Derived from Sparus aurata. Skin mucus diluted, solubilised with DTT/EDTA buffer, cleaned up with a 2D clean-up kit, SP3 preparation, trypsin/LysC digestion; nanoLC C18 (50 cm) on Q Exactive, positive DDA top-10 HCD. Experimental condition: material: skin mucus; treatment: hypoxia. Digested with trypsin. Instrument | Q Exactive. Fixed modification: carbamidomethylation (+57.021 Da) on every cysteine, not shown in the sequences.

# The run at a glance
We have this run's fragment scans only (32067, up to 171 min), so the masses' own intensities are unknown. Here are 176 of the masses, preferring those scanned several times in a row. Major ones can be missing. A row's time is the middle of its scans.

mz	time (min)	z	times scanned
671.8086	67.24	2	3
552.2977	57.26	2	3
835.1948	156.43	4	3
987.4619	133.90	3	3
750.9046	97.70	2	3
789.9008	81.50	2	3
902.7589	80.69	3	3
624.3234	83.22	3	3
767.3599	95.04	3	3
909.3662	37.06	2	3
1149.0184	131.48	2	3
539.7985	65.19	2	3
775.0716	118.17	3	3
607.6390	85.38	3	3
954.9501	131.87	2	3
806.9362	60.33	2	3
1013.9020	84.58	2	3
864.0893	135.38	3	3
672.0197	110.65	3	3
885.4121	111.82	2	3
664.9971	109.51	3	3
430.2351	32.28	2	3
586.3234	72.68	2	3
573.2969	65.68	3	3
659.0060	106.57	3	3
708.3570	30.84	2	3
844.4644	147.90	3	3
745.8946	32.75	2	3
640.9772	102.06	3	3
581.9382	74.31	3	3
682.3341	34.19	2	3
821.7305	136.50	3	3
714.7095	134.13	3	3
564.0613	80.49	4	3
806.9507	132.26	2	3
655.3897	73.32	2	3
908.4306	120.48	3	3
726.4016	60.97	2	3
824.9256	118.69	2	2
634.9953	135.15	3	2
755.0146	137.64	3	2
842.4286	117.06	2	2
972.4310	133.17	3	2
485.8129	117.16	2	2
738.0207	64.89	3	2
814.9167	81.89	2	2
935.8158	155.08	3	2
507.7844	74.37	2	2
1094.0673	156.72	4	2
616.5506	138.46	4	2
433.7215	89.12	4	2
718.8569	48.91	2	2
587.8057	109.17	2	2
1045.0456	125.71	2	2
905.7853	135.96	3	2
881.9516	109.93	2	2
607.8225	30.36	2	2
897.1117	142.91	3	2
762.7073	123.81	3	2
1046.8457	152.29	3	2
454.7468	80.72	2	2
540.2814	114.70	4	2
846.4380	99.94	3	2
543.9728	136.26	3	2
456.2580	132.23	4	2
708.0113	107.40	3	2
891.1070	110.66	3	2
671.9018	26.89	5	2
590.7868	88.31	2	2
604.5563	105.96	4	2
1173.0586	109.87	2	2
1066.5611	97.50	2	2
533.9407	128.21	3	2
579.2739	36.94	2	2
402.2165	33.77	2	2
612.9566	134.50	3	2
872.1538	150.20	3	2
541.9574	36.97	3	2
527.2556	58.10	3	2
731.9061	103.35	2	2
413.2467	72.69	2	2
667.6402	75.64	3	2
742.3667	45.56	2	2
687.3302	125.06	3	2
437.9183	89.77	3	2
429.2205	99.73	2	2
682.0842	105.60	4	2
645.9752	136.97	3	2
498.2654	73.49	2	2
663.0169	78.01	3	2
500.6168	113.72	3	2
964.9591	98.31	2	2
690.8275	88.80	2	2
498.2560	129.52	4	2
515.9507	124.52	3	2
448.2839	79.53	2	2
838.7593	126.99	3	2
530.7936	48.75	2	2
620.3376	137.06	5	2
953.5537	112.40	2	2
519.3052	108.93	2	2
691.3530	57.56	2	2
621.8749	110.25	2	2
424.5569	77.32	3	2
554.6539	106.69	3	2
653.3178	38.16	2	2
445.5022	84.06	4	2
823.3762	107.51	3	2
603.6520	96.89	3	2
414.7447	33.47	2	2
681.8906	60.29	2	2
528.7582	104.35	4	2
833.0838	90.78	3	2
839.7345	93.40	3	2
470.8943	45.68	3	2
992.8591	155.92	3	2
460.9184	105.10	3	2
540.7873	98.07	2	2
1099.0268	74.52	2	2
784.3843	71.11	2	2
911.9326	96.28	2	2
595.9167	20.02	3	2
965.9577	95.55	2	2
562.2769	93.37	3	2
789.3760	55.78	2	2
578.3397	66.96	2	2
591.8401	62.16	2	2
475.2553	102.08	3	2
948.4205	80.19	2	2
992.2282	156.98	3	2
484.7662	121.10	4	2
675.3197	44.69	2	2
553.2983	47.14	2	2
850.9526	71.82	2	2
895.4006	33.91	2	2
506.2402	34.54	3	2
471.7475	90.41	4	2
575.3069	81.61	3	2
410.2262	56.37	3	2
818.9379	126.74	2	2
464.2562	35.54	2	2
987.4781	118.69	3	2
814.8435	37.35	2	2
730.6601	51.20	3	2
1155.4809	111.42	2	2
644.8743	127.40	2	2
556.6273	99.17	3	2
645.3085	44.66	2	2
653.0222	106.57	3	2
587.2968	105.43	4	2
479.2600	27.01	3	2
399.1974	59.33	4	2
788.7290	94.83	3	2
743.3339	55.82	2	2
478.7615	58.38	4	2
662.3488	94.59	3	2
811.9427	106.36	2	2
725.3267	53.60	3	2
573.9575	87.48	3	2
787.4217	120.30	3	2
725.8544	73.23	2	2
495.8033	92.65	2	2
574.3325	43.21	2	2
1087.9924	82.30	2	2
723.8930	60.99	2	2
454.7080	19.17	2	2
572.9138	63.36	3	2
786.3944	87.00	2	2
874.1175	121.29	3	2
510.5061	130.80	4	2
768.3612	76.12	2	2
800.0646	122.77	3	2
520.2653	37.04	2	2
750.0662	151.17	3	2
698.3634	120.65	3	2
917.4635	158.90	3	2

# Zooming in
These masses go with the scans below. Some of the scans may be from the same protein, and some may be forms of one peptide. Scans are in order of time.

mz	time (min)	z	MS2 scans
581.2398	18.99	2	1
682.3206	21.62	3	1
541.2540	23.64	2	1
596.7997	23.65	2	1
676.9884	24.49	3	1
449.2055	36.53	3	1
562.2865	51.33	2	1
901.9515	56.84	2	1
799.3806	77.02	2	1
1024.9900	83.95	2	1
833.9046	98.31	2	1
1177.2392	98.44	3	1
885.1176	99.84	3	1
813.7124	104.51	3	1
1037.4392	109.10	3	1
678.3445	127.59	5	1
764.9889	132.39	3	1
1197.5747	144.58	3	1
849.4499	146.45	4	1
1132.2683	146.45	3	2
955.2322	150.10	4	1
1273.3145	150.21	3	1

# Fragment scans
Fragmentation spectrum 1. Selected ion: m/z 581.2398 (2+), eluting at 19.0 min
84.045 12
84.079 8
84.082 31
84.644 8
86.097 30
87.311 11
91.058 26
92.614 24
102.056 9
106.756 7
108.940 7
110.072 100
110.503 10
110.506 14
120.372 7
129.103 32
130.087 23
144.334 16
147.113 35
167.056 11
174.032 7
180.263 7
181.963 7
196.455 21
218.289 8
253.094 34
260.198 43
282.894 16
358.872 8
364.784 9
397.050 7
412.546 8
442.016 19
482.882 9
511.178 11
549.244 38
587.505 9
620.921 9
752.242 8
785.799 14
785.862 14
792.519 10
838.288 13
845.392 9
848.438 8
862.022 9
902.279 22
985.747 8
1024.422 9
Candidates, best first:
1. HDEEM(+15.99)EDLK: high, 99%
Source protein: Uncharacterized LOC115582431 (LOC115582431, A0A671USS1)
Ions assigned:
84.045 12 Imm-E-H2O
84.079 8 unknown
84.082 31 Imm-K-NH3
84.644 8 unknown
86.097 30 Imm-L/I
87.311 11 unknown
91.058 26 unknown
92.614 24 unknown
102.056 9 Imm-E
106.756 7 unknown
108.940 7 unknown
110.072 100 Imm-H
110.503 10 unknown
110.506 14 unknown
120.372 7 unknown
129.103 32 y1-H2O
130.087 23 y1-NH3
144.334 16 unknown
147.113 35 y1
167.056 11 unknown
174.032 7 unknown
180.263 7 unknown
181.963 7 unknown
196.455 21 unknown
218.289 8 unknown
253.094 34 b2
260.198 43 y2
282.894 16 unknown
358.872 8 unknown
364.784 9 unknown
397.050 7 unknown
412.546 8 unknown
442.016 19 unknown
482.882 9 unknown
511.178 11 b4
549.244 38 parent-CH4SO 2+
587.505 9 unknown
620.921 9 unknown
752.242 8 unknown
785.799 14 unknown
785.862 14 unknown
792.519 10 unknown
838.288 13 b7-CH4SO
845.392 9 y7-CH4SO
848.438 8 unknown
862.022 9 unknown
902.279 22 b7
985.747 8 unknown
1024.422 9 y8

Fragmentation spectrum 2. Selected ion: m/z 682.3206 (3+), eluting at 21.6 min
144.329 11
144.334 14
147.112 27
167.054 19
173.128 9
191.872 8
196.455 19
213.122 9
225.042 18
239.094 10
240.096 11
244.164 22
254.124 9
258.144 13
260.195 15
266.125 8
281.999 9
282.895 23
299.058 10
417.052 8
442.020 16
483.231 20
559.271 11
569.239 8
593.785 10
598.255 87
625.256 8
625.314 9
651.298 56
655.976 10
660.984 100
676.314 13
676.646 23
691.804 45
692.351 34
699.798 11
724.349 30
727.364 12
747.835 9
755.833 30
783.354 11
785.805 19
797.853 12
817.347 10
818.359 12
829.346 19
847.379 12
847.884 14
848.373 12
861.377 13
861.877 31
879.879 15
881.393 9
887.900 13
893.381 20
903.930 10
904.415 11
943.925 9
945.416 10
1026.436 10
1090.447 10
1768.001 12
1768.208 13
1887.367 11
Candidates, best first:
1. RNPDDQRQQEDQM(+15.99)QLK: high, 99%
Source protein: Uncharacterized LOC115582431 (LOC115582431, A0A671USS1)
Ions assigned:
144.329 11 unknown
144.334 14 unknown
147.112 27 y1
167.054 19 unknown
173.128 9 unknown
191.872 8 unknown
196.455 19 unknown
213.122 9 unknown
225.042 18 unknown
239.094 10 unknown
240.096 11 unknown
244.164 22 unknown
254.124 9 b2-NH3
258.144 13 unknown
260.195 15 y2
266.125 8 unknown
281.999 9 unknown
282.895 23 unknown
299.058 10 unknown
417.052 8 unknown
442.020 16 unknown
483.231 20 b4
559.271 11 unknown
569.239 8 unknown
593.785 10 unknown
598.255 87 b5
625.256 8 unknown
625.314 9 unknown
651.298 56 unknown
655.976 10 unknown
660.984 100 parent-CH4SO 3+
676.314 13 parent-H2O 3+
676.646 23 parent-NH3 3+
691.804 45 b11 2+
692.351 34 y11-CH4SO 2+
699.798 11 unknown
724.349 30 y11 2+
727.364 12 unknown
747.835 9 unknown
755.833 30 b12 2+
783.354 11 unknown
785.805 19 unknown
797.853 12 unknown
817.347 10 unknown
818.359 12 unknown
829.346 19 b13 2+
847.379 12 unknown
847.884 14 unknown
848.373 12 unknown
861.377 13 unknown
861.877 31 unknown
879.879 15 unknown
881.393 9 unknown
887.900 13 y14 2+
893.381 20 b14 2+
903.930 10 unknown
904.415 11 unknown
943.925 9 unknown
945.416 10 unknown
1026.436 10 unknown
1090.447 10 unknown
1768.001 12 unknown
1768.208 13 unknown
1887.367 11 unknown

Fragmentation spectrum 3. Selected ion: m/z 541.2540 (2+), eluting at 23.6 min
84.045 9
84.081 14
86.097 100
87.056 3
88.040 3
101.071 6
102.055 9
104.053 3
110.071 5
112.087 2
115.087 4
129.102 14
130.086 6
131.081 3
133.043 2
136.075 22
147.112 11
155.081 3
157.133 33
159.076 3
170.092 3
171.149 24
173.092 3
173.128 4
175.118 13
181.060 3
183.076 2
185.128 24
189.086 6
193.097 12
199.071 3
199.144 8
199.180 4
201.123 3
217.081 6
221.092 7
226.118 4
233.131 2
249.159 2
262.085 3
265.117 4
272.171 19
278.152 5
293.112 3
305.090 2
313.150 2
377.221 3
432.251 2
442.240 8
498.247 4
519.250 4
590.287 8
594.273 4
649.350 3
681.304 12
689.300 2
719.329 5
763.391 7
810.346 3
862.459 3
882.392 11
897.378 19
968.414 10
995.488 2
Candidates, best first:
1. IASESGCVMK: high, 99%
Source protein: Uncharacterized LOC115582431 (LOC115582431, A0A671USS1)
Ions assigned:
84.045 9 Imm-E-H2O
84.081 14 Imm-K-NH3
86.097 100 Imm-L/I
87.056 3 unknown
88.040 3 unknown
101.071 6 unknown
102.055 9 Imm-E
104.053 3 Imm-M
110.071 5 unknown
112.087 2 unknown
115.087 4 unknown
129.102 14 y1-H2O
130.086 6 y1-NH3
131.081 3 AS-CO internal
133.043 2 Imm-C(cam)
136.075 22 unknown
147.112 11 y1
155.081 3 unknown
157.133 33 a2
159.076 3 AS internal
170.092 3 unknown
171.149 24 unknown
173.092 3 unknown
173.128 4 unknown
175.118 13 unknown
181.060 3 unknown
183.076 2 unknown
185.128 24 b2
189.086 6 SE-CO internal
193.097 12 unknown
199.071 3 SE-H2O internal
199.144 8 unknown
199.180 4 unknown
201.123 3 unknown
217.081 6 SE internal
221.092 7 unknown
226.118 4 unknown
233.131 2 unknown
249.159 2 unknown
262.085 3 unknown
265.117 4 unknown
272.171 19 unknown
278.152 5 y2
293.112 3 unknown
305.090 2 SGC internal
313.150 2 unknown
377.221 3 y3
432.251 2 unknown
442.240 8 unknown
498.247 4 unknown
519.250 4 unknown
590.287 8 unknown
594.273 4 y5
649.350 3 unknown
681.304 12 y6
689.300 2 unknown
719.329 5 unknown
763.391 7 unknown
810.346 3 y7
862.459 3 unknown
882.392 11 unknown
897.378 19 y8
968.414 10 y9
995.488 2 unknown

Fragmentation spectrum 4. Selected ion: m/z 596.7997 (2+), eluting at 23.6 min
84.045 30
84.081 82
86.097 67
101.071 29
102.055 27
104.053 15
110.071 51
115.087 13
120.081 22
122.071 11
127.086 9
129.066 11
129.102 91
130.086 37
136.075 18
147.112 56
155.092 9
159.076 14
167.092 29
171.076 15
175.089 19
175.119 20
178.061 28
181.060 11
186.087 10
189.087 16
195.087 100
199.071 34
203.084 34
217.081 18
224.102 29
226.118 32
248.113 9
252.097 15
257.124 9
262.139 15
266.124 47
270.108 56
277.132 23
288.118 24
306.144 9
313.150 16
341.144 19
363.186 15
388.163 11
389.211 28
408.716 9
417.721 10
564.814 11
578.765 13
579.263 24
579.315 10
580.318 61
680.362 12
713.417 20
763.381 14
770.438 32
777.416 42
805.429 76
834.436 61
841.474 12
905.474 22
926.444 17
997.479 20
Candidates, best first:
1. ESAAGPTSM(+15.99)VVK: high, 99%
Source protein: Carnitine deficiency-associated gene expressed in ventricle 3 (CDV3, A0A671XH40)
Ions assigned:
84.045 30 Imm-E-H2O
84.081 82 Imm-K-NH3
86.097 67 unknown
101.071 29 unknown
102.055 27 a1
104.053 15 Imm-M
110.071 51 unknown
115.087 13 unknown
120.081 22 unknown
122.071 11 unknown
127.086 9 unknown
129.066 11 unknown
129.102 91 y1-H2O
130.086 37 y1-NH3
136.075 18 unknown
147.112 56 y1
155.092 9 unknown
159.076 14 unknown
167.092 29 unknown
171.076 15 unknown
175.089 19 unknown
175.119 20 unknown
178.061 28 unknown
181.060 11 unknown
186.087 10 unknown
189.087 16 a2
195.087 100 unknown
199.071 34 b2-H2O
203.084 34 unknown
217.081 18 b2
224.102 29 unknown
226.118 32 AGP internal
248.113 9 unknown
252.097 15 unknown
257.124 9 unknown
262.139 15 unknown
266.124 47 unknown
270.108 56 b3-H2O
277.132 23 unknown
288.118 24 b3
306.144 9 unknown
313.150 16 unknown
341.144 19 b4-H2O
363.186 15 unknown
388.163 11 unknown
389.211 28 y7 2+
408.716 9 y8-H2O 2+
417.721 10 y8 2+
564.814 11 unknown
578.765 13 unknown
579.263 24 unknown
579.315 10 y5
580.318 61 unknown
680.362 12 y6
713.417 20 y7-CH4SO
763.381 14 unknown
770.438 32 y8-CH4SO
777.416 42 y7
805.429 76 unknown
834.436 61 y8
841.474 12 y9-CH4SO
905.474 22 y9
926.444 17 unknown
997.479 20 unknown

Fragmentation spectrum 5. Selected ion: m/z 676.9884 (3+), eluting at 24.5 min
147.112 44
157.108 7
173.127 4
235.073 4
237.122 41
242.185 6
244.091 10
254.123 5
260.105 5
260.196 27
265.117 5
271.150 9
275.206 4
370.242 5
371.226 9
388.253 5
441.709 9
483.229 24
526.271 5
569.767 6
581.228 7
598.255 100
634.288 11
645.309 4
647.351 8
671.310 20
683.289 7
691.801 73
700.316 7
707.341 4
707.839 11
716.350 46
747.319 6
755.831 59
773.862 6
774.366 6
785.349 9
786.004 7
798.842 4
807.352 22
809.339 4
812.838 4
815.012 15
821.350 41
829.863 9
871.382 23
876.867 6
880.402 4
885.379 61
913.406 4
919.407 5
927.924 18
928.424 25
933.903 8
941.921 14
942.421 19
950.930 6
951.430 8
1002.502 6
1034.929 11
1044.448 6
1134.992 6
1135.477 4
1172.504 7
Relative to scan 2, this peptide measures about 16.00 Da lighter. The peaks in common include that scan's b4, b5, b11 2+, b12 2+, y1 and y2. Shifted by that mass, divided by the ion's charge: that scan's b13 2+ to 821.350, b14 2+ to 885.379, y11 2+ to 716.350.
Candidates, best first:
1. RNPDDQRQQEDQMQLK: high, 99%
Source protein: Uncharacterized LOC115582431 (LOC115582431, A0A671USS1)
Ions assigned:
147.112 44 y1
157.108 7 unknown
173.127 4 unknown
235.073 4 unknown
237.122 41 unknown
242.185 6 y2-H2O
244.091 10 DQ internal
254.123 5 b2-NH3
260.105 5 QM internal
260.196 27 y2
265.117 5 unknown
271.150 9 b2
275.206 4 unknown
370.242 5 y3-H2O
371.226 9 y3-NH3
388.253 5 y3
441.709 9 b7 2+
483.229 24 b4
526.271 5 unknown
569.767 6 b9 2+
581.228 7 b5-NH3
598.255 100 b5
634.288 11 b10 2+
645.309 4 unknown
647.351 8 y5
671.310 20 parent-NH3 3+
683.289 7 b11-NH3 2+
691.801 73 b11 2+
700.316 7 unknown
707.341 4 y11-H2O 2+
707.839 11 y11-NH3 2+
716.350 46 y11 2+
747.319 6 b12-NH3 2+
755.831 59 b12 2+
773.862 6 y12 2+
774.366 6 y12 2+ iso1
785.349 9 unknown
786.004 7 unknown
798.842 4 unknown
807.352 22 unknown
809.339 4 unknown
812.838 4 b13-NH3 2+
815.012 15 unknown
821.350 41 b13 2+
829.863 9 unknown
871.382 23 y14-NH3 2+
876.867 6 b14-NH3 2+
880.402 4 unknown
885.379 61 b14 2+
913.406 4 unknown
919.407 5 unknown
927.924 18 y15-H2O 2+
928.424 25 y15-H2O 2+ iso1
933.903 8 unknown
941.921 14 b15 2+
942.421 19 b15 2+ iso1
950.930 6 unknown
951.430 8 unknown
1002.502 6 unknown
1034.929 11 unknown
1044.448 6 unknown
1134.992 6 unknown
1135.477 4 unknown
1172.504 7 unknown

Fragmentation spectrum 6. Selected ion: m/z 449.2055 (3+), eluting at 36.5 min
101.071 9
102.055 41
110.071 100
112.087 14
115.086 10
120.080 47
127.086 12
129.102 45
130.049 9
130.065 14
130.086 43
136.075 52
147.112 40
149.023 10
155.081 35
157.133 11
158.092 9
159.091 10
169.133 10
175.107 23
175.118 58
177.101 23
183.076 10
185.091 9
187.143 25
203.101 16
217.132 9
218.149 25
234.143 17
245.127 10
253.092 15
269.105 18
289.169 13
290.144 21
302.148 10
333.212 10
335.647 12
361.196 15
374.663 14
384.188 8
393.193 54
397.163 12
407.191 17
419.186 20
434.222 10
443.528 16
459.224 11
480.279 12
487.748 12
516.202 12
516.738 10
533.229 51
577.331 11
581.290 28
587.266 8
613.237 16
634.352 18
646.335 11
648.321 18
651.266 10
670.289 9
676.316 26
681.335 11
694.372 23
Candidates, best first:
1. GFRWEHNEDR: high, 99%
Source protein: Transaldolase (TALDO1, A0A671TRA6)
Ions assigned:
101.071 9 unknown
102.055 41 Imm-E
110.071 100 Imm-H
112.087 14 Imm-R-NH3
115.086 10 unknown
120.080 47 Imm-F
127.086 12 unknown
129.102 45 unknown
130.049 9 unknown
130.065 14 unknown
130.086 43 unknown
136.075 52 unknown
147.112 40 unknown
149.023 10 unknown
155.081 35 unknown
157.133 11 unknown
158.092 9 y1-NH3
159.091 10 Imm-W
169.133 10 unknown
175.107 23 unknown
175.118 58 y1
177.101 23 a2
183.076 10 unknown
185.091 9 unknown
187.143 25 unknown
203.101 16 unknown
217.132 9 unknown
218.149 25 unknown
234.143 17 unknown
245.127 10 unknown
253.092 15 unknown
269.105 18 unknown
289.169 13 unknown
290.144 21 y2
302.148 10 unknown
333.212 10 unknown
335.647 12 y5 2+
361.196 15 b3
374.663 14 unknown
384.188 8 unknown
393.193 54 unknown
397.163 12 unknown
407.191 17 b6 2+
419.186 20 y3
434.222 10 unknown
443.528 16 parent-NH3 3+
459.224 11 unknown
480.279 12 unknown
487.748 12 unknown
516.202 12 y4-NH3
516.738 10 unknown
533.229 51 y4
577.331 11 unknown
581.290 28 unknown
587.266 8 unknown
613.237 16 unknown
634.352 18 unknown
646.335 11 unknown
648.321 18 a5
651.266 10 unknown
670.289 9 y5
676.316 26 b5
681.335 11 unknown
694.372 23 unknown

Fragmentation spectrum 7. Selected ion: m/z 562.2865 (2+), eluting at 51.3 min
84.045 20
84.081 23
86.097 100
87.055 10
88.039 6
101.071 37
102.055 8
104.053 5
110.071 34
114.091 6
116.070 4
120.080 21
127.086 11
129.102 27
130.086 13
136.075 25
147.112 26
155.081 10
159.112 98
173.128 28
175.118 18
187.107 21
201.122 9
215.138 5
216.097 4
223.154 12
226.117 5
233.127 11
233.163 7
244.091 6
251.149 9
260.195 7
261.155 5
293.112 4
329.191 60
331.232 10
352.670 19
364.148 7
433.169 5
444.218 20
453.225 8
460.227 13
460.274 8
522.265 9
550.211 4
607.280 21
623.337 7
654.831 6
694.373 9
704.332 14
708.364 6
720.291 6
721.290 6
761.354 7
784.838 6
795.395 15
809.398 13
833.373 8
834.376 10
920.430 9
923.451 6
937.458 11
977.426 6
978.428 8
Candidates, best first:
1. SVQDAYEAIK: high, 99%
Source protein: Methylthioribose-1-phosphate isomerase (MRI1, A0A671TKU8)
Ions assigned:
84.045 20 Imm-E-H2O
84.081 23 Imm-K-NH3
86.097 100 Imm-L/I
87.055 10 unknown
88.039 6 Imm-D
101.071 37 Imm-Q
102.055 8 Imm-E
104.053 5 unknown
110.071 34 unknown
114.091 6 unknown
116.070 4 unknown
120.080 21 unknown
127.086 11 unknown
129.102 27 y1-H2O
130.086 13 y1-NH3
136.075 25 Imm-Y
147.112 26 y1
155.081 10 unknown
159.112 98 a2
173.128 28 unknown
175.118 18 unknown
187.107 21 b2
201.122 9 unknown
215.138 5 unknown
216.097 4 unknown
223.154 12 unknown
226.117 5 unknown
233.127 11 unknown
233.163 7 unknown
244.091 6 unknown
251.149 9 unknown
260.195 7 y2
261.155 5 unknown
293.112 4 unknown
329.191 60 unknown
331.232 10 y3
352.670 19 unknown
364.148 7 AYE internal
433.169 5 unknown
444.218 20 unknown
453.225 8 unknown
460.227 13 y8-H2O 2+
460.274 8 y4
522.265 9 unknown
550.211 4 unknown
607.280 21 unknown
623.337 7 y5
654.831 6 unknown
694.373 9 y6
704.332 14 unknown
708.364 6 unknown
720.291 6 unknown
721.290 6 unknown
761.354 7 unknown
784.838 6 unknown
795.395 15 unknown
809.398 13 y7
833.373 8 unknown
834.376 10 unknown
920.430 9 y8-NH3
923.451 6 unknown
937.458 11 y8
977.426 6 unknown
978.428 8 unknown

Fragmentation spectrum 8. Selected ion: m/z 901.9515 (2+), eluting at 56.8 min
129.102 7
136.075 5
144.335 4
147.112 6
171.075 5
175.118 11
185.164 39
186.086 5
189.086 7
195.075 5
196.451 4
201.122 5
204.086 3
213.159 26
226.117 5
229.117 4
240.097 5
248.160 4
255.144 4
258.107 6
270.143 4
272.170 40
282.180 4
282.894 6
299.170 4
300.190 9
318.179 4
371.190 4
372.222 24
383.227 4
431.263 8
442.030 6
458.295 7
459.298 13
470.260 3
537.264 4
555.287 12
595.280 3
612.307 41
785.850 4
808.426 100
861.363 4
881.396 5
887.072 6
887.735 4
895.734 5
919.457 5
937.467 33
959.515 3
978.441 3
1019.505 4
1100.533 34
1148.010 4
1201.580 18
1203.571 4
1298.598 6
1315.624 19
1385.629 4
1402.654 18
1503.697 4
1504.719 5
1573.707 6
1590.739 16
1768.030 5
Candidates, best first:
1. LVSTSNTYEPVGPGEPR: high, 99%
Source protein: Thiamine pyrophosphokinase (tpk1, A0A671VZ59)
Ions assigned:
129.102 7 unknown
136.075 5 Imm-Y
144.335 4 unknown
147.112 6 unknown
171.075 5 ST-H2O internal
175.118 11 y1
185.164 39 a2
186.086 5 unknown
189.086 7 ST internal
195.075 5 unknown
196.451 4 unknown
201.122 5 unknown
204.086 3 unknown
213.159 26 b2
226.117 5 unknown
229.117 4 unknown
240.097 5 unknown
248.160 4 unknown
255.144 4 y2-NH3
258.107 6 unknown
270.143 4 unknown
272.170 40 y2
282.180 4 b3-H2O
282.894 6 unknown
299.170 4 unknown
300.190 9 b3
318.179 4 unknown
371.190 4 unknown
372.222 24 unknown
383.227 4 b4-H2O
431.263 8 unknown
442.030 6 unknown
458.295 7 unknown
459.298 13 unknown
470.260 3 b5-H2O
537.264 4 PVGPGE internal
555.287 12 y5
595.280 3 y6-NH3
612.307 41 y6
785.850 4 unknown
808.426 100 y8
861.363 4 unknown
881.396 5 unknown
887.072 6 unknown
887.735 4 unknown
895.734 5 unknown
919.457 5 y9-H2O
937.467 33 y9
959.515 3 unknown
978.441 3 b9-NH3
1019.505 4 unknown
1100.533 34 y10
1148.010 4 unknown
1201.580 18 y11
1203.571 4 unknown
1298.598 6 y12-NH3
1315.624 19 y12
1385.629 4 y13-NH3
1402.654 18 y13
1503.697 4 y14
1504.719 5 unknown
1573.707 6 y15-NH3
1590.739 16 y15
1768.030 5 unknown

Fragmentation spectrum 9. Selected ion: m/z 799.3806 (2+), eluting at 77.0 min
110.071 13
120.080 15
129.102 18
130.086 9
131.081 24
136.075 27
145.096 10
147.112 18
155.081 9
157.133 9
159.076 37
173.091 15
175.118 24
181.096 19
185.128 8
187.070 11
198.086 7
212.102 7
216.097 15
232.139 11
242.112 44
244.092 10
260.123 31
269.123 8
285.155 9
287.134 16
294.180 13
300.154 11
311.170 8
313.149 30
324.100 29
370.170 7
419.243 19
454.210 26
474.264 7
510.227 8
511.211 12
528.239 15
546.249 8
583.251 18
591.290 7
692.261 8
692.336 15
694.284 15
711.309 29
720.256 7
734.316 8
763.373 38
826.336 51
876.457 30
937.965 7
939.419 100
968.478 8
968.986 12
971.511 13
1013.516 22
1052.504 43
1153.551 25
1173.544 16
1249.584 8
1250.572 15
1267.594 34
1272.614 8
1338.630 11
Candidates, best first:
1. SATANTILDQECFK: high, 99%
Source protein: Uncharacterized LOC115582431 (LOC115582431, A0A671USS1)
Ions assigned:
110.071 13 unknown
120.080 15 Imm-F
129.102 18 y1-H2O
130.086 9 y1-NH3
131.081 24 a2
136.075 27 unknown
145.096 10 AT-CO internal
147.112 18 y1
155.081 9 AT-H2O internal
157.133 9 unknown
159.076 37 b2
173.091 15 AT internal
175.118 24 unknown
181.096 19 unknown
185.128 8 unknown
187.070 11 unknown
198.086 7 NT-H2O internal
212.102 7 unknown
216.097 15 NT internal
232.139 11 unknown
242.112 44 b3-H2O
244.092 10 DQ internal
260.123 31 b3
269.123 8 TAN-H2O internal
285.155 9 unknown
287.134 16 TAN internal
294.180 13 y2
300.154 11 unknown
311.170 8 unknown
313.149 30 b4-H2O
324.100 29 unknown
370.170 7 unknown
419.243 19 unknown
454.210 26 y3
474.264 7 unknown
510.227 8 unknown
511.211 12 unknown
528.239 15 b6-H2O
546.249 8 b6
583.251 18 y4
591.290 7 unknown
692.261 8 unknown
692.336 15 unknown
694.284 15 y5-NH3
711.309 29 y5
720.256 7 unknown
734.316 8 unknown
763.373 38 unknown
826.336 51 y6
876.457 30 unknown
937.965 7 unknown
939.419 100 y7
968.478 8 unknown
968.986 12 unknown
971.511 13 unknown
1013.516 22 unknown
1052.504 43 y8
1153.551 25 y9
1173.544 16 unknown
1249.584 8 y10-H2O
1250.572 15 y10-NH3
1267.594 34 y10
1272.614 8 unknown
1338.630 11 y11

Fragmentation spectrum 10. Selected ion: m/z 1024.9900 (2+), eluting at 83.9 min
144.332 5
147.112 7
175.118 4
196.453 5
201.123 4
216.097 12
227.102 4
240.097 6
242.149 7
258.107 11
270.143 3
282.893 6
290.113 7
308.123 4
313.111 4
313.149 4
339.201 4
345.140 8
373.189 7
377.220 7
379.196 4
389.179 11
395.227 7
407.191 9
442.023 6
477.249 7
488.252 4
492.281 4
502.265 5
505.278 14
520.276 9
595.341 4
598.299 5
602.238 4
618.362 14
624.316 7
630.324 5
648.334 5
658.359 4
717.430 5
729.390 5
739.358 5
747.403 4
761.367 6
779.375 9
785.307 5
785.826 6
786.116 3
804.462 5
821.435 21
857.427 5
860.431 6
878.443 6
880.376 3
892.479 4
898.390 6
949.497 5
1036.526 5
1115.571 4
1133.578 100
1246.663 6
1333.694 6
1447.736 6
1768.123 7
Candidates, best first:
1. SQEQENSIPSGAPESLTFK: high, 99%
Source protein: Afadin (AFDN, A0A671V565)
Ions assigned:
144.332 5 unknown
147.112 7 y1
175.118 4 unknown
196.453 5 unknown
201.123 4 SI internal
216.097 12 b2
227.102 4 PE internal
240.097 6 QE-H2O internal
242.149 7 unknown
258.107 11 QE internal
270.143 3 unknown
282.893 6 unknown
290.113 7 unknown
308.123 4 unknown
313.111 4 unknown
313.149 4 PSGA internal
339.201 4 unknown
345.140 8 b3
373.189 7 unknown
377.220 7 y3-H2O
379.196 4 unknown
389.179 11 unknown
395.227 7 y3
407.191 9 unknown
442.023 6 unknown
477.249 7 unknown
488.252 4 unknown
492.281 4 unknown
502.265 5 unknown
505.278 14 unknown
520.276 9 unknown
595.341 4 y5
598.299 5 unknown
602.238 4 b5
618.362 14 unknown
624.316 7 unknown
630.324 5 unknown
648.334 5 unknown
658.359 4 unknown
717.430 5 unknown
729.390 5 unknown
739.358 5 unknown
747.403 4 unknown
761.367 6 unknown
779.375 9 unknown
785.307 5 b7-H2O
785.826 6 unknown
786.116 3 unknown
804.462 5 unknown
821.435 21 y7
857.427 5 unknown
860.431 6 unknown
878.443 6 unknown
880.376 3 unknown
892.479 4 y8
898.390 6 b8-H2O
949.497 5 y9
1036.526 5 y10
1115.571 4 y11-H2O
1133.578 100 y11
1246.663 6 y12
1333.694 6 y13
1447.736 6 y14
1768.123 7 unknown

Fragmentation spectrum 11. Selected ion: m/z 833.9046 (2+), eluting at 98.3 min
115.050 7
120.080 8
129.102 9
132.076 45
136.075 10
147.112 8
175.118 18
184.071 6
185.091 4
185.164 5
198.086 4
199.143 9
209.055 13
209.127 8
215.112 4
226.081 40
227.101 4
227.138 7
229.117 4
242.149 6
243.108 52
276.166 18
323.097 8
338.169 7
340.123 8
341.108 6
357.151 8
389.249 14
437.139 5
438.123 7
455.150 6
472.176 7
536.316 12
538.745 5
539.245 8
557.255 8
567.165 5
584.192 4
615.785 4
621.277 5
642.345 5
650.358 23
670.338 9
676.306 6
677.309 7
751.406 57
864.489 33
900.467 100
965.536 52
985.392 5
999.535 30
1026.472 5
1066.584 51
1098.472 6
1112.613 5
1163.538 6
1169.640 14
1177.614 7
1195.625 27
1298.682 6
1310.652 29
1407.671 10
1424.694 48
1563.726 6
Candidates, best first:
1. NQNDETTLTNFITR: high, 99%
Source protein: Uncharacterized LOC115582431 (LOC115582431, A0A671USS1)
Ions assigned:
115.050 7 unknown
120.080 8 Imm-F
129.102 9 unknown
132.076 45 unknown
136.075 10 unknown
147.112 8 unknown
175.118 18 y1
184.071 6 unknown
185.091 4 unknown
185.164 5 unknown
198.086 4 unknown
199.143 9 unknown
209.055 13 unknown
209.127 8 unknown
215.112 4 a2
226.081 40 b2-NH3
227.101 4 unknown
227.138 7 unknown
229.117 4 unknown
242.149 6 unknown
243.108 52 b2
276.166 18 y2
323.097 8 unknown
338.169 7 unknown
340.123 8 b3-NH3
341.108 6 unknown
357.151 8 b3
389.249 14 y3
437.139 5 unknown
438.123 7 unknown
455.150 6 b4-NH3
472.176 7 b4
536.316 12 y4
538.745 5 unknown
539.245 8 unknown
557.255 8 unknown
567.165 5 unknown
584.192 4 b5-NH3
615.785 4 unknown
621.277 5 unknown
642.345 5 unknown
650.358 23 y5
670.338 9 unknown
676.306 6 unknown
677.309 7 unknown
751.406 57 y6
864.489 33 y7
900.467 100 unknown
965.536 52 y8
985.392 5 unknown
999.535 30 unknown
1026.472 5 unknown
1066.584 51 y9
1098.472 6 unknown
1112.613 5 unknown
1163.538 6 unknown
1169.640 14 unknown
1177.614 7 y10-H2O
1195.625 27 y10
1298.682 6 unknown
1310.652 29 y11
1407.671 10 y12-NH3
1424.694 48 y12
1563.726 6 unknown

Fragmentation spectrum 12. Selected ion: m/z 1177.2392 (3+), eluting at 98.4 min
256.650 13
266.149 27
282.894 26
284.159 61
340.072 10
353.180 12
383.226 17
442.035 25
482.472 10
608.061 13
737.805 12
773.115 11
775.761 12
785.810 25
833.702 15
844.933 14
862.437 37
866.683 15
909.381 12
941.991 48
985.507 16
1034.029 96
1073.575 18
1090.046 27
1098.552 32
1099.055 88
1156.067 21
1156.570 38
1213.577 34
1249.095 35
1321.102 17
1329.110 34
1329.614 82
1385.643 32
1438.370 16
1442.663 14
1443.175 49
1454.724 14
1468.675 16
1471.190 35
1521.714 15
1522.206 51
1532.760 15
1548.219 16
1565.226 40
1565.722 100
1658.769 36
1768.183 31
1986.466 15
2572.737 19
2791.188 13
Candidates, best first:
1. ITSVSTGNLCADDEPSPPRPEAYPIPTQTYPR: high, 99%
Source protein: Afadin (AFDN, A0A671V565)
Ions assigned:
256.650 13 unknown
266.149 27 unknown
282.894 26 unknown
284.159 61 b3-H2O
340.072 10 unknown
353.180 12 unknown
383.226 17 b4-H2O
442.035 25 unknown
482.472 10 unknown
608.061 13 unknown
737.805 12 unknown
773.115 11 unknown
775.761 12 unknown
785.810 25 unknown
833.702 15 unknown
844.933 14 y14 2+
862.437 37 y7
866.683 15 unknown
909.381 12 unknown
941.991 48 y16 2+
985.507 16 y17 2+
1034.029 96 y18 2+
1073.575 18 unknown
1090.046 27 y19-NH3 2+
1098.552 32 y19 2+
1099.055 88 unknown
1156.067 21 y20 2+
1156.570 38 y20 2+ iso1
1213.577 34 y21 2+
1249.095 35 y22 2+
1321.102 17 unknown
1329.110 34 y23 2+
1329.614 82 y23 2+ iso1
1385.643 32 y24 2+
1438.370 16 unknown
1442.663 14 y25 2+
1443.175 49 unknown
1454.724 14 unknown
1468.675 16 unknown
1471.190 35 y26 2+
1521.714 15 y27 2+
1522.206 51 y27 2+ iso1
1532.760 15 y13
1548.219 16 b29 2+
1565.226 40 y28 2+
1565.722 100 y28 2+ iso1
1658.769 36 unknown
1768.183 31 unknown
1986.466 15 unknown
2572.737 19 unknown
2791.188 13 unknown

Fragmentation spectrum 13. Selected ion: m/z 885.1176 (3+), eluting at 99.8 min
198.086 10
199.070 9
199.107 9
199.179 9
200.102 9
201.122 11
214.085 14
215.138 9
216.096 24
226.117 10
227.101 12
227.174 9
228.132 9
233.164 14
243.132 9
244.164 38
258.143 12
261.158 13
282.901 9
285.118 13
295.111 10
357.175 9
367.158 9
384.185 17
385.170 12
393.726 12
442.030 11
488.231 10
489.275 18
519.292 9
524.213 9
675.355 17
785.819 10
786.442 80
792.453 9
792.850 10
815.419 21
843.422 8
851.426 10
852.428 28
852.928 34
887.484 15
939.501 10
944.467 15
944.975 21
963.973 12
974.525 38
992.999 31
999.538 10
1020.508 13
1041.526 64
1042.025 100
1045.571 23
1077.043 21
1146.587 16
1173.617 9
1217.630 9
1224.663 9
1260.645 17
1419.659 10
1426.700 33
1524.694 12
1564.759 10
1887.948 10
Candidates, best first:
1. QSSVVAPPPQVHPNLQSPDSWINR: fairly high, 90%
Source protein: Disco-interacting protein 2 homolog B-A-like (dip2bb, A0A671XUD7)
Ions assigned:
198.086 10 b2-H2O
199.070 9 b2-NH3
199.107 9 unknown
199.179 9 unknown
200.102 9 unknown
201.122 11 unknown
214.085 14 unknown
215.138 9 unknown
216.096 24 b2
226.117 10 unknown
227.101 12 unknown
227.174 9 unknown
228.132 9 unknown
233.164 14 unknown
243.132 9 unknown
244.164 38 unknown
258.143 12 unknown
261.158 13 unknown
282.901 9 unknown
285.118 13 b3-H2O
295.111 10 unknown
357.175 9 unknown
367.158 9 unknown
384.185 17 b4-H2O
385.170 12 b4-NH3
393.726 12 unknown
442.030 11 unknown
488.231 10 unknown
489.275 18 unknown
519.292 9 PPPQV internal
524.213 9 unknown
675.355 17 y5
785.819 10 unknown
786.442 80 unknown
792.453 9 unknown
792.850 10 unknown
815.419 21 unknown
843.422 8 unknown
851.426 10 unknown
852.428 28 unknown
852.928 34 unknown
887.484 15 unknown
939.501 10 unknown
944.467 15 y16 2+
944.975 21 y16 2+ iso1
963.973 12 unknown
974.525 38 unknown
992.999 31 y17 2+
999.538 10 unknown
1020.508 13 unknown
1041.526 64 y18 2+
1042.025 100 y18 2+ iso1
1045.571 23 unknown
1077.043 21 y19 2+
1146.587 16 unknown
1173.617 9 unknown
1217.630 9 unknown
1224.663 9 unknown
1260.645 17 unknown
1419.659 10 unknown
1426.700 33 y12
1524.694 12 unknown
1564.759 10 unknown
1887.948 10 y16

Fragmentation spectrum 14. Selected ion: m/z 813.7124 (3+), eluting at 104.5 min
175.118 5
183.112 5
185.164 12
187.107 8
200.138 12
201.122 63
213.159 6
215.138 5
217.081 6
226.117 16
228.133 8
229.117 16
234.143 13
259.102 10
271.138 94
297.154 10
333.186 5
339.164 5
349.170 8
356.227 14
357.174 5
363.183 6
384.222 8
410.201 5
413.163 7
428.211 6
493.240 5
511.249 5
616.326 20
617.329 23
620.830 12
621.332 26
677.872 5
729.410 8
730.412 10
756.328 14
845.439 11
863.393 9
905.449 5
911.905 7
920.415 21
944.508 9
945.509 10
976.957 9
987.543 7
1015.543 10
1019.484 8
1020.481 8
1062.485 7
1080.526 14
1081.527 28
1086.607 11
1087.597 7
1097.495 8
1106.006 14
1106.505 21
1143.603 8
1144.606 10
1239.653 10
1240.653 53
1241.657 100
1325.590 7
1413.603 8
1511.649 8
Candidates, best first:
1. DISGNLNTLADSNAREFEEESK: fairly high, 90%
Source protein: Metastasis associated 1 family, member 2 (MTA2, A0A671XI21)
Ions assigned:
175.118 5 unknown
183.112 5 unknown
185.164 12 unknown
187.107 8 unknown
200.138 12 unknown
201.122 63 a2
213.159 6 unknown
215.138 5 unknown
217.081 6 unknown
226.117 16 unknown
228.133 8 unknown
229.117 16 b2
234.143 13 y2
259.102 10 SGN internal
271.138 94 unknown
297.154 10 unknown
333.186 5 unknown
339.164 5 unknown
349.170 8 unknown
356.227 14 unknown
357.174 5 unknown
363.183 6 y3
384.222 8 unknown
410.201 5 unknown
413.163 7 unknown
428.211 6 unknown
493.240 5 unknown
511.249 5 unknown
616.326 20 unknown
617.329 23 unknown
620.830 12 unknown
621.332 26 unknown
677.872 5 unknown
729.410 8 unknown
730.412 10 unknown
756.328 14 y13 2+
845.439 11 unknown
863.393 9 y15 2+
905.449 5 unknown
911.905 7 y16-NH3 2+
920.415 21 y16 2+
944.508 9 unknown
945.509 10 unknown
976.957 9 y17 2+
987.543 7 unknown
1015.543 10 unknown
1019.484 8 unknown
1020.481 8 unknown
1062.485 7 y19 2+
1080.526 14 unknown
1081.527 28 unknown
1086.607 11 unknown
1087.597 7 unknown
1097.495 8 b11-NH3
1106.006 14 y20 2+
1106.505 21 y9-H2O
1143.603 8 unknown
1144.606 10 unknown
1239.653 10 unknown
1240.653 53 unknown
1241.657 100 unknown
1325.590 7 y11
1413.603 8 unknown
1511.649 8 y13

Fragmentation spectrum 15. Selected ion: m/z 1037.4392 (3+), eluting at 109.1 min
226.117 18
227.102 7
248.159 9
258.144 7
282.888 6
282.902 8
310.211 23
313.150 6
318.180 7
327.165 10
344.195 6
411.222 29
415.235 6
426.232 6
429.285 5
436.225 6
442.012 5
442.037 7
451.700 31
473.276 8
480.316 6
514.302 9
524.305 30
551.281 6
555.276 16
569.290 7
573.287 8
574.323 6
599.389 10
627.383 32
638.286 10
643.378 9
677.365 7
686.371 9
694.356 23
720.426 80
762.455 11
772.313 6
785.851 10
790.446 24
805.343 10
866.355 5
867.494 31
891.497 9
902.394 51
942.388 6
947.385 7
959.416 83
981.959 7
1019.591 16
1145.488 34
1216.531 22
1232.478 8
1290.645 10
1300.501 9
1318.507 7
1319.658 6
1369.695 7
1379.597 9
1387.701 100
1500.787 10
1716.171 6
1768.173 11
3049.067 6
Candidates, best first:
1. GLSCESCHTAQSPQWYAWGPPNMQCR with an M+2 precursor: fairly high, 90%
Source protein: Metastasis associated 1 family, member 2 (MTA2, A0A671XI21)
Ions assigned:
226.117 18 unknown
227.102 7 unknown
248.159 9 unknown
258.144 7 b3
282.888 6 unknown
282.902 8 unknown
310.211 23 unknown
313.150 6 QSP internal
318.180 7 unknown
327.165 10 unknown
344.195 6 unknown
411.222 29 unknown
415.235 6 unknown
426.232 6 unknown
429.285 5 unknown
436.225 6 unknown
442.012 5 unknown
442.037 7 unknown
451.700 31 y7 2+
473.276 8 unknown
480.316 6 unknown
514.302 9 unknown
524.305 30 unknown
551.281 6 unknown
555.276 16 unknown
569.290 7 unknown
573.287 8 unknown
574.323 6 unknown
599.389 10 unknown
627.383 32 unknown
638.286 10 unknown
643.378 9 unknown
677.365 7 unknown
686.371 9 unknown
694.356 23 unknown
720.426 80 unknown
762.455 11 unknown
772.313 6 b14 2+
785.851 10 unknown
790.446 24 unknown
805.343 10 y6
866.355 5 unknown
867.494 31 unknown
891.497 9 unknown
902.394 51 y7
942.388 6 y8-NH3
947.385 7 unknown
959.416 83 y8
981.959 7 unknown
1019.591 16 unknown
1145.488 34 y9
1216.531 22 y10
1232.478 8 unknown
1290.645 10 unknown
1300.501 9 b12-H2O
1318.507 7 b12
1319.658 6 unknown
1369.695 7 unknown
1379.597 9 y11
1387.701 100 unknown
1500.787 10 unknown
1716.171 6 unknown
1768.173 11 unknown
3049.067 6 unknown

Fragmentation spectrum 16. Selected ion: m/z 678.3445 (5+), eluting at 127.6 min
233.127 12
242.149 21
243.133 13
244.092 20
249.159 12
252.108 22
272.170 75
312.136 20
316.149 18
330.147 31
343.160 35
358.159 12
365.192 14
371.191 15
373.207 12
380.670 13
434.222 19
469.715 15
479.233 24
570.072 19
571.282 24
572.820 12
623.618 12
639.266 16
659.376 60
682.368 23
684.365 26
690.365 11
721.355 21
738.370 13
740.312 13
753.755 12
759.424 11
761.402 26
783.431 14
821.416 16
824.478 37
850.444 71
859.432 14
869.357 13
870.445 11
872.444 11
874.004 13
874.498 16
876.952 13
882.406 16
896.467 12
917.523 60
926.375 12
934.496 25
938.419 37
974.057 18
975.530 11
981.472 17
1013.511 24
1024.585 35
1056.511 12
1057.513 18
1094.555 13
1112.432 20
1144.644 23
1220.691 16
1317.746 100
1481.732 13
Candidates, best first:
1. GGHLNCTEGADPMTISVTTKPPLNLVLHTGEK: high, 99%
Source protein: Uncharacterized LOC115582431 (LOC115582431, A0A671USS1)
Ions assigned:
233.127 12 unknown
242.149 21 unknown
243.133 13 unknown
244.092 20 GAD internal
249.159 12 unknown
252.108 22 b3
272.170 75 unknown
312.136 20 PMT-H2O internal
316.149 18 y3-NH3
330.147 31 PMT internal
343.160 35 unknown
358.159 12 unknown
365.192 14 b4
371.191 15 unknown
373.207 12 unknown
380.670 13 unknown
434.222 19 y4
469.715 15 unknown
479.233 24 b5
570.072 19 unknown
571.282 24 y5
572.820 12 unknown
623.618 12 unknown
639.266 16 b6
659.376 60 y12 2+
682.368 23 unknown
684.365 26 y6
690.365 11 unknown
721.355 21 unknown
738.370 13 unknown
740.312 13 b7
753.755 12 unknown
759.424 11 y21 3+
761.402 26 unknown
783.431 14 y7
821.416 16 unknown
824.478 37 y15 2+
850.444 71 unknown
859.432 14 unknown
869.357 13 b8
870.445 11 unknown
872.444 11 unknown
874.004 13 y16 2+
874.498 16 y16 2+ iso1
876.952 13 unknown
882.406 16 unknown
896.467 12 unknown
917.523 60 y17 2+
926.375 12 b9
934.496 25 unknown
938.419 37 unknown
974.057 18 y18 2+
975.530 11 unknown
981.472 17 unknown
1013.511 24 unknown
1024.585 35 y19 2+
1056.511 12 unknown
1057.513 18 unknown
1094.555 13 unknown
1112.432 20 b11
1144.644 23 unknown
1220.691 16 y11
1317.746 100 y12
1481.732 13 unknown

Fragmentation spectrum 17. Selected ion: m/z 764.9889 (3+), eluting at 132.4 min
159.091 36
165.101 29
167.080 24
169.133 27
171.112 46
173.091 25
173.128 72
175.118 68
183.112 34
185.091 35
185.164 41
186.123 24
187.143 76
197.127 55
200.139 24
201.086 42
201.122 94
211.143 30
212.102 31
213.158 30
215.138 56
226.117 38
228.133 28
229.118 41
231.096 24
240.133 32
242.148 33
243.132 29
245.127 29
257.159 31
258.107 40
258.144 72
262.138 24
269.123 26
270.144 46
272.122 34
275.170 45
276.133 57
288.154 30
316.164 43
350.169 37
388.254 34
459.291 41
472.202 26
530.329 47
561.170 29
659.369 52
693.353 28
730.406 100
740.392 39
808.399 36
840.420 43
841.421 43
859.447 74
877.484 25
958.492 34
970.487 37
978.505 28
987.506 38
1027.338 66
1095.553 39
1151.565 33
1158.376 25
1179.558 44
Candidates, best first:
1. NGDNCYTSDMFQEAEAAIQK with an M+1 precursor: high, 99%
Source protein: Uncharacterized LOC115582431 (LOC115582431, A0A671USS1)
Ions assigned:
159.091 36 unknown
165.101 29 unknown
167.080 24 unknown
169.133 27 unknown
171.112 46 unknown
173.091 25 unknown
173.128 72 unknown
175.118 68 unknown
183.112 34 unknown
185.091 35 unknown
185.164 41 unknown
186.123 24 unknown
187.143 76 unknown
197.127 55 unknown
200.139 24 unknown
201.086 42 unknown
201.122 94 unknown
211.143 30 unknown
212.102 31 unknown
213.158 30 unknown
215.138 56 unknown
226.117 38 unknown
228.133 28 unknown
229.118 41 unknown
231.096 24 unknown
240.133 32 unknown
242.148 33 unknown
243.132 29 unknown
245.127 29 unknown
257.159 31 y2-H2O
258.107 40 unknown
258.144 72 y2-NH3
262.138 24 unknown
269.123 26 unknown
270.144 46 unknown
272.122 34 AEA internal
275.170 45 y2
276.133 57 unknown
288.154 30 unknown
316.164 43 unknown
350.169 37 unknown
388.254 34 y3
459.291 41 y4
472.202 26 unknown
530.329 47 y5
561.170 29 b5
659.369 52 y6
693.353 28 unknown
730.406 100 y7
740.392 39 unknown
808.399 36 unknown
840.420 43 unknown
841.421 43 unknown
859.447 74 y8
877.484 25 unknown
958.492 34 unknown
970.487 37 y9-NH3
978.505 28 unknown
987.506 38 y9
1027.338 66 b9
1095.553 39 unknown
1151.565 33 unknown
1158.376 25 b10
1179.558 44 unknown

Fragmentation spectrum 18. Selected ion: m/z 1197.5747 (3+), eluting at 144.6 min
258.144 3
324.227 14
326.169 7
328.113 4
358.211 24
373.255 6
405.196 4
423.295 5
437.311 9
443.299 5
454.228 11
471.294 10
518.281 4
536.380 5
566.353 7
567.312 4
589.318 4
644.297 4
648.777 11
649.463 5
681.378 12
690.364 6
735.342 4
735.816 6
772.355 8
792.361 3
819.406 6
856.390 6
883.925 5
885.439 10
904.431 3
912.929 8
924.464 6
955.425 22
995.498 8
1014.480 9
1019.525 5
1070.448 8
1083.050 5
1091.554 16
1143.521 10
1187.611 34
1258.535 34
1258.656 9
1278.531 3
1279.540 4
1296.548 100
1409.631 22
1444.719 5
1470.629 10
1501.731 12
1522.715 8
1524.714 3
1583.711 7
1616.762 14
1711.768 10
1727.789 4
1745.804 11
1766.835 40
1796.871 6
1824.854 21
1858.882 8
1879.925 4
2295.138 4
Candidates, best first:
1. SDGREVQLEEDPDLQLPFLLPEDGYSCDVVR: high, 99%
Source protein: Afadin (AFDN, A0A671V565)
Ions assigned:
258.144 3 unknown
324.227 14 LLP internal
326.169 7 PDL internal
328.113 4 DPD internal
358.211 24 LPF internal
373.255 6 y3
405.196 4 unknown
423.295 5 unknown
437.311 9 unknown
443.299 5 unknown
454.228 11 PDLQ internal
471.294 10 LPFL internal
518.281 4 unknown
536.380 5 unknown
566.353 7 unknown
567.312 4 PDLQL internal
589.318 4 unknown
644.297 4 b6
648.777 11 y11 2+
649.463 5 unknown
681.378 12 unknown
690.364 6 unknown
735.342 4 y6
735.816 6 b13 2+
772.355 8 b7
792.361 3 b14 2+
819.406 6 unknown
856.390 6 b15 2+
883.925 5 y15 2+
885.439 10 b8
904.431 3 unknown
912.929 8 b16 2+
924.464 6 unknown
955.425 22 y8
995.498 8 unknown
1014.480 9 b9
1019.525 5 unknown
1070.448 8 y9
1083.050 5 unknown
1091.554 16 unknown
1143.521 10 b10
1187.611 34 unknown
1258.535 34 unknown
1258.656 9 unknown
1278.531 3 y11-H2O
1279.540 4 y11-H2O iso1
1296.548 100 y11
1409.631 22 y12
1444.719 5 unknown
1470.629 10 b13
1501.731 12 unknown
1522.715 8 y13
1524.714 3 unknown
1583.711 7 b14
1616.762 14 unknown
1711.768 10 b15
1727.789 4 unknown
1745.804 11 unknown
1766.835 40 y15
1796.871 6 unknown
1824.854 21 b16
1858.882 8 unknown
1879.925 4 y16
2295.138 4 b20

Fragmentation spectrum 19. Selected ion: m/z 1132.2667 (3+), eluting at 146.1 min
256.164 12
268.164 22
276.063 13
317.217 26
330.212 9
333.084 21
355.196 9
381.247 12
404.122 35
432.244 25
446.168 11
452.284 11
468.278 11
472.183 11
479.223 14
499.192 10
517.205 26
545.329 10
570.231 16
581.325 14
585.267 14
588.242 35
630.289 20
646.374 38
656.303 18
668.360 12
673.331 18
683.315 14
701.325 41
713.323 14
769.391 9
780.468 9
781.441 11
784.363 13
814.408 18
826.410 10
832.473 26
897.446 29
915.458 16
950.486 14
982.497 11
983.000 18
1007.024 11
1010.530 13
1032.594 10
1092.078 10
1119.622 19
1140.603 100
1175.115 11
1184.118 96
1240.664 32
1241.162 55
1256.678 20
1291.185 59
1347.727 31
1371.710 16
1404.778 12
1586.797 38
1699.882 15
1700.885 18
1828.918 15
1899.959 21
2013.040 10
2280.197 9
Candidates, best first:
1. ALAGCDLLTISPGLLAELSQDHSTVSVTLDVAK: high, 99%
Source protein: Transaldolase (TALDO1, A0A671TRA6)
Ions assigned:
256.164 12 b3
268.164 22 PGL internal
276.063 13 CD internal
317.217 26 y3
330.212 9 unknown
333.084 21 GCD internal
355.196 9 ISPG internal
381.247 12 PGLL internal
404.122 35 AGCD internal
432.244 25 y4
446.168 11 GCDL internal
452.284 11 PGLLA internal
468.278 11 unknown
472.183 11 unknown
479.223 14 unknown
499.192 10 unknown
517.205 26 unknown
545.329 10 y5
570.231 16 b6-H2O
581.325 14 PGLLAE internal
585.267 14 unknown
588.242 35 b6
630.289 20 unknown
646.374 38 y6
656.303 18 unknown
668.360 12 unknown
673.331 18 a7
683.315 14 b7-H2O
701.325 41 b7
713.323 14 unknown
769.391 9 unknown
780.468 9 unknown
781.441 11 unknown
784.363 13 unknown
814.408 18 b8
826.410 10 unknown
832.473 26 y8
897.446 29 b9-H2O
915.458 16 b9
950.486 14 y18 2+
982.497 11 unknown
983.000 18 unknown
1007.024 11 y19 2+
1010.530 13 b10-H2O
1032.594 10 y10
1092.078 10 y21 2+
1119.622 19 y11
1140.603 100 y22 2+
1175.115 11 y23-H2O 2+
1184.118 96 y23 2+
1240.664 32 y24 2+
1241.162 55 y24 2+ iso1
1256.678 20 y12
1291.185 59 y25 2+
1347.727 31 y26 2+
1371.710 16 y13
1404.778 12 unknown
1586.797 38 y15
1699.882 15 y16
1700.885 18 y16 iso1
1828.918 15 y17
1899.959 21 y18
2013.040 10 y19
2280.197 9 y22

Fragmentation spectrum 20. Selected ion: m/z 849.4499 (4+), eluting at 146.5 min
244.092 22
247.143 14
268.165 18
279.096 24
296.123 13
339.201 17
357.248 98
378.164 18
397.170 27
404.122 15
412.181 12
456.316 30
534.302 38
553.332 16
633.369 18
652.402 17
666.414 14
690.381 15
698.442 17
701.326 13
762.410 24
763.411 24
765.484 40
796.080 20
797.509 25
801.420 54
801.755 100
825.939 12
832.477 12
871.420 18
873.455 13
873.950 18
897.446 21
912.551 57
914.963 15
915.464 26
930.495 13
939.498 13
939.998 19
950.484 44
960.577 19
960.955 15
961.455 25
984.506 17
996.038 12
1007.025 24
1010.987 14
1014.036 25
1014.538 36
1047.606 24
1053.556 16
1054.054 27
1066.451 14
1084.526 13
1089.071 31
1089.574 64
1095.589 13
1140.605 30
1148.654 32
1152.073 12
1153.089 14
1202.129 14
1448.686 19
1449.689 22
Same neutral mass as scan 19, at another charge and at about the same time. Shared peaks include scan 19's b7, b9, y8, y18 2+, y19 2+ and y22 2+.
Candidates, best first:
1. ALAGCDLLTISPGLLAELSQDHSTVSVTLDVAK: low, 60%
2. something else: low, 40%
Source protein: Transaldolase (TALDO1, A0A671TRA6), if the peptide is right
Ions assigned:
244.092 22 unknown
247.143 14 unknown
268.165 18 unknown
279.096 24 unknown
296.123 13 unknown
339.201 17 unknown
357.248 98 unknown
378.164 18 unknown
397.170 27 unknown
404.122 15 unknown
412.181 12 unknown
456.316 30 unknown
534.302 38 unknown
553.332 16 unknown
633.369 18 unknown
652.402 17 unknown
666.414 14 unknown
690.381 15 unknown
698.442 17 unknown
701.326 13 b7
762.410 24 unknown
763.411 24 unknown
765.484 40 unknown
796.080 20 unknown
797.509 25 unknown
801.420 54 unknown
801.755 100 unknown
825.939 12 unknown
832.477 12 y8
871.420 18 unknown
873.455 13 unknown
873.950 18 unknown
897.446 21 b9-H2O
912.551 57 unknown
914.963 15 y17 2+
915.464 26 b9
930.495 13 unknown
939.498 13 unknown
939.998 19 unknown
950.484 44 y18 2+
960.577 19 unknown
960.955 15 unknown
961.455 25 unknown
984.506 17 unknown
996.038 12 unknown
1007.025 24 y19 2+
1010.987 14 unknown
1014.036 25 unknown
1014.538 36 unknown
1047.606 24 unknown
1053.556 16 unknown
1054.054 27 unknown
1066.451 14 unknown
1084.526 13 unknown
1089.071 31 unknown
1089.574 64 unknown
1095.589 13 unknown
1140.605 30 y22 2+
1148.654 32 unknown
1152.073 12 unknown
1153.089 14 unknown
1202.129 14 unknown
1448.686 19 unknown
1449.689 22 unknown

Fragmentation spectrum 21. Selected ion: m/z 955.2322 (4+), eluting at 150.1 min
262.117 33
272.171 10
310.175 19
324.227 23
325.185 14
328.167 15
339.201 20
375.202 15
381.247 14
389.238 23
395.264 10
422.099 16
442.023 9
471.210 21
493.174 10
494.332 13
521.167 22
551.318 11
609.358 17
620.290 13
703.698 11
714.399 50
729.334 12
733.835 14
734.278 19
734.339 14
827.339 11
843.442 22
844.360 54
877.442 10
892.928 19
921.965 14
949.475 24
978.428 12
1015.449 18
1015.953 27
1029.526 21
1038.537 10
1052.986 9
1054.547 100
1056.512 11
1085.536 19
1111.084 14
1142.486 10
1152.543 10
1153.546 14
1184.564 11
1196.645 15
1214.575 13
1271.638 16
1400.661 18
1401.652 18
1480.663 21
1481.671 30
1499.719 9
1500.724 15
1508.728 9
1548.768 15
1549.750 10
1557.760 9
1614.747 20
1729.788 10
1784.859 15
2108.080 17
Candidates, best first:
1. IAACANQDPLQGSTGLIPLLGIDVWEHAYYLQYK: fairly high, 90%
Source protein: Superoxide dismutase (Mn-SOD, M9P0B0)
Ions assigned:
262.117 33 unknown
272.171 10 unknown
310.175 19 y2
324.227 23 LIP internal
325.185 14 unknown
328.167 15 unknown
339.201 20 PLQ internal
375.202 15 unknown
381.247 14 GLIP internal
389.238 23 unknown
395.264 10 unknown
422.099 16 unknown
442.023 9 unknown
471.210 21 unknown
493.174 10 unknown
494.332 13 PLLGI internal
521.167 22 unknown
551.318 11 y4
609.358 17 PLLGID internal
620.290 13 unknown
703.698 11 unknown
714.399 50 unknown
729.334 12 b7
733.835 14 unknown
734.278 19 unknown
734.339 14 unknown
827.339 11 b8-NH3
843.442 22 unknown
844.360 54 b8
877.442 10 y6
892.928 19 y14 2+
921.965 14 unknown
949.475 24 y15 2+
978.428 12 unknown
1015.449 18 unknown
1015.953 27 unknown
1029.526 21 unknown
1038.537 10 unknown
1052.986 9 unknown
1054.547 100 y17 2+
1056.512 11 unknown
1085.536 19 y8
1111.084 14 y18 2+
1142.486 10 unknown
1152.543 10 unknown
1153.546 14 unknown
1184.564 11 unknown
1196.645 15 unknown
1214.575 13 y9
1271.638 16 unknown
1400.661 18 y10
1401.652 18 unknown
1480.663 21 unknown
1481.671 30 unknown
1499.719 9 y11
1500.724 15 y11 iso1
1508.728 9 unknown
1548.768 15 unknown
1549.750 10 unknown
1557.760 9 unknown
1614.747 20 y12
1729.788 10 unknown
1784.859 15 y14
2108.080 17 y17

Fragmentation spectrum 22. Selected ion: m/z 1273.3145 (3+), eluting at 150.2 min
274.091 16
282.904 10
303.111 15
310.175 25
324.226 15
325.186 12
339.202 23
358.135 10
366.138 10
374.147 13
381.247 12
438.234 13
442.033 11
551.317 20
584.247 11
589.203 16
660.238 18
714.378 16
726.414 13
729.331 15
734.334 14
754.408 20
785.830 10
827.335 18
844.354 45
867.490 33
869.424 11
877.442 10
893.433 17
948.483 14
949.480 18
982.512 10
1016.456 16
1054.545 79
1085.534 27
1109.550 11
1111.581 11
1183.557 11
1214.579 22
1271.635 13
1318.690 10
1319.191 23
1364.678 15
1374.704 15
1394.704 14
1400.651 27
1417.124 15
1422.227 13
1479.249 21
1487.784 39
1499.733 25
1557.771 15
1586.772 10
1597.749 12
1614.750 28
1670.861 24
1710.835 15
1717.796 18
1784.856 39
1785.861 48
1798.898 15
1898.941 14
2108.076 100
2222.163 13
Same neutral mass as scan 21, in a different charge state and at about the same time. The peaks in common include scan 21's y9, y10, y11, y12, y14, y15 2+, y17 and y17 2+.
Candidates, best first:
1. IAACANQDPLQGSTGLIPLLGIDVWEHAYYLQYK: high, 99%
Source protein: Superoxide dismutase (Mn-SOD, M9P0B0)
Ions assigned:
274.091 16 unknown
282.904 10 unknown
303.111 15 AAC internal
310.175 25 y2
324.226 15 LIP internal
325.186 12 unknown
339.202 23 PLQ internal
358.135 10 NQD internal
366.138 10 unknown
374.147 13 AACA internal
381.247 12 GLIP internal
438.234 13 y3
442.033 11 unknown
551.317 20 y4
584.247 11 b6-NH3
589.203 16 unknown
660.238 18 unknown
714.378 16 y5
726.414 13 unknown
729.331 15 b7
734.334 14 unknown
754.408 20 unknown
785.830 10 unknown
827.335 18 b8-NH3
844.354 45 b8
867.490 33 unknown
869.424 11 unknown
877.442 10 y6
893.433 17 unknown
948.483 14 y7
949.480 18 y15 2+
982.512 10 unknown
1016.456 16 unknown
1054.545 79 y17 2+
1085.534 27 y8
1109.550 11 unknown
1111.581 11 unknown
1183.557 11 unknown
1214.579 22 y9
1271.635 13 unknown
1318.690 10 y23 2+
1319.191 23 y23 2+ iso1
1364.678 15 unknown
1374.704 15 unknown
1394.704 14 unknown
1400.651 27 y10
1417.124 15 unknown
1422.227 13 unknown
1479.249 21 unknown
1487.784 39 y26 2+
1499.733 25 y11
1557.771 15 unknown
1586.772 10 unknown
1597.749 12 b16
1614.750 28 y12
1670.861 24 unknown
1710.835 15 b17
1717.796 18 unknown
1784.856 39 y14
1785.861 48 y14 iso1
1798.898 15 unknown
1898.941 14 unknown
2108.076 100 y17
2222.163 13 unknown

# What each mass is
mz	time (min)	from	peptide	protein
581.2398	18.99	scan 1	HDEEM(+15.99)EDLK	Uncharacterized LOC115582431 (A0A671USS1)
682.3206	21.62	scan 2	RNPDDQRQQEDQM(+15.99)QLK	Uncharacterized LOC115582431 (A0A671USS1)
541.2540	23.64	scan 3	IASESGCVMK	Uncharacterized LOC115582431 (A0A671USS1)
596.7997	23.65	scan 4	ESAAGPTSM(+15.99)VVK	CDV3
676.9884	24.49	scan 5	RNPDDQRQQEDQMQLK	Uncharacterized LOC115582431 (A0A671USS1)
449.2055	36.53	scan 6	GFRWEHNEDR	TALDO1
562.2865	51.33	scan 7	SVQDAYEAIK	MRI1
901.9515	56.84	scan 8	LVSTSNTYEPVGPGEPR	tpk1
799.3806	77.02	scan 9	SATANTILDQECFK	Uncharacterized LOC115582431 (A0A671USS1)
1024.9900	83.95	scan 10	SQEQENSIPSGAPESLTFK	AFDN
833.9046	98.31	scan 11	NQNDETTLTNFITR	Uncharacterized LOC115582431 (A0A671USS1)
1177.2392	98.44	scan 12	ITSVSTGNLCADDEPSPPRPEAYPIPTQTYPR	AFDN
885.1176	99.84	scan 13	QSSVVAPPPQVHPNLQSPDSWINR	dip2bb
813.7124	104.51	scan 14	DISGNLNTLADSNAREFEEESK	MTA2
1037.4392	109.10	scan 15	GLSCESCHTAQSPQWYAWGPPNMQCR with an M+2 precursor	MTA2
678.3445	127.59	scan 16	GGHLNCTEGADPMTISVTTKPPLNLVLHTGEK	Uncharacterized LOC115582431 (A0A671USS1)
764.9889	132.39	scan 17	NGDNCYTSDMFQEAEAAIQK with an M+1 precursor	Uncharacterized LOC115582431 (A0A671USS1)
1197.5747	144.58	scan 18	SDGREVQLEEDPDLQLPFLLPEDGYSCDVVR	AFDN
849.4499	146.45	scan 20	ALAGCDLLTISPGLLAELSQDHSTVSVTLDVAK (uncertain)	TALDO1, if the peptide is right
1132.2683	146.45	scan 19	ALAGCDLLTISPGLLAELSQDHSTVSVTLDVAK	TALDO1
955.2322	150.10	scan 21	IAACANQDPLQGSTGLIPLLGIDVWEHAYYLQYK	Mn-SOD
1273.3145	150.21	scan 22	IAACANQDPLQGSTGLIPLLGIDVWEHAYYLQYK	Mn-SOD

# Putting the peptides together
- Scans 1, 2, 3, 5, 9, 11, 16 and 17: 7 peptides of Uncharacterized LOC115582431 (LOC115582431, A0A671USS1). These scans cover residues 19-32, 180-221, 265-278, 435-454, 551-566 and 644-652 of its 734 residues.
- Scans 6 and 19: 2 peptides of Transaldolase (TALDO1, A0A671TRA6). These scans cover residues 247-279 and 294-303 of its 339 residues. Scan 20 may belong here too.
- Scans 10, 12 and 18: 3 peptides of Afadin (AFDN, A0A671V565). These scans cover residues 880-910, 1162-1193 and 1845-1863 of its 1895 residues.
- Scans 14 and 15: 2 peptides of Metastasis associated 1 family, member 2 (MTA2, A0A671XI21). These scans cover residues 50-71 and 365-390 of its 663 residues.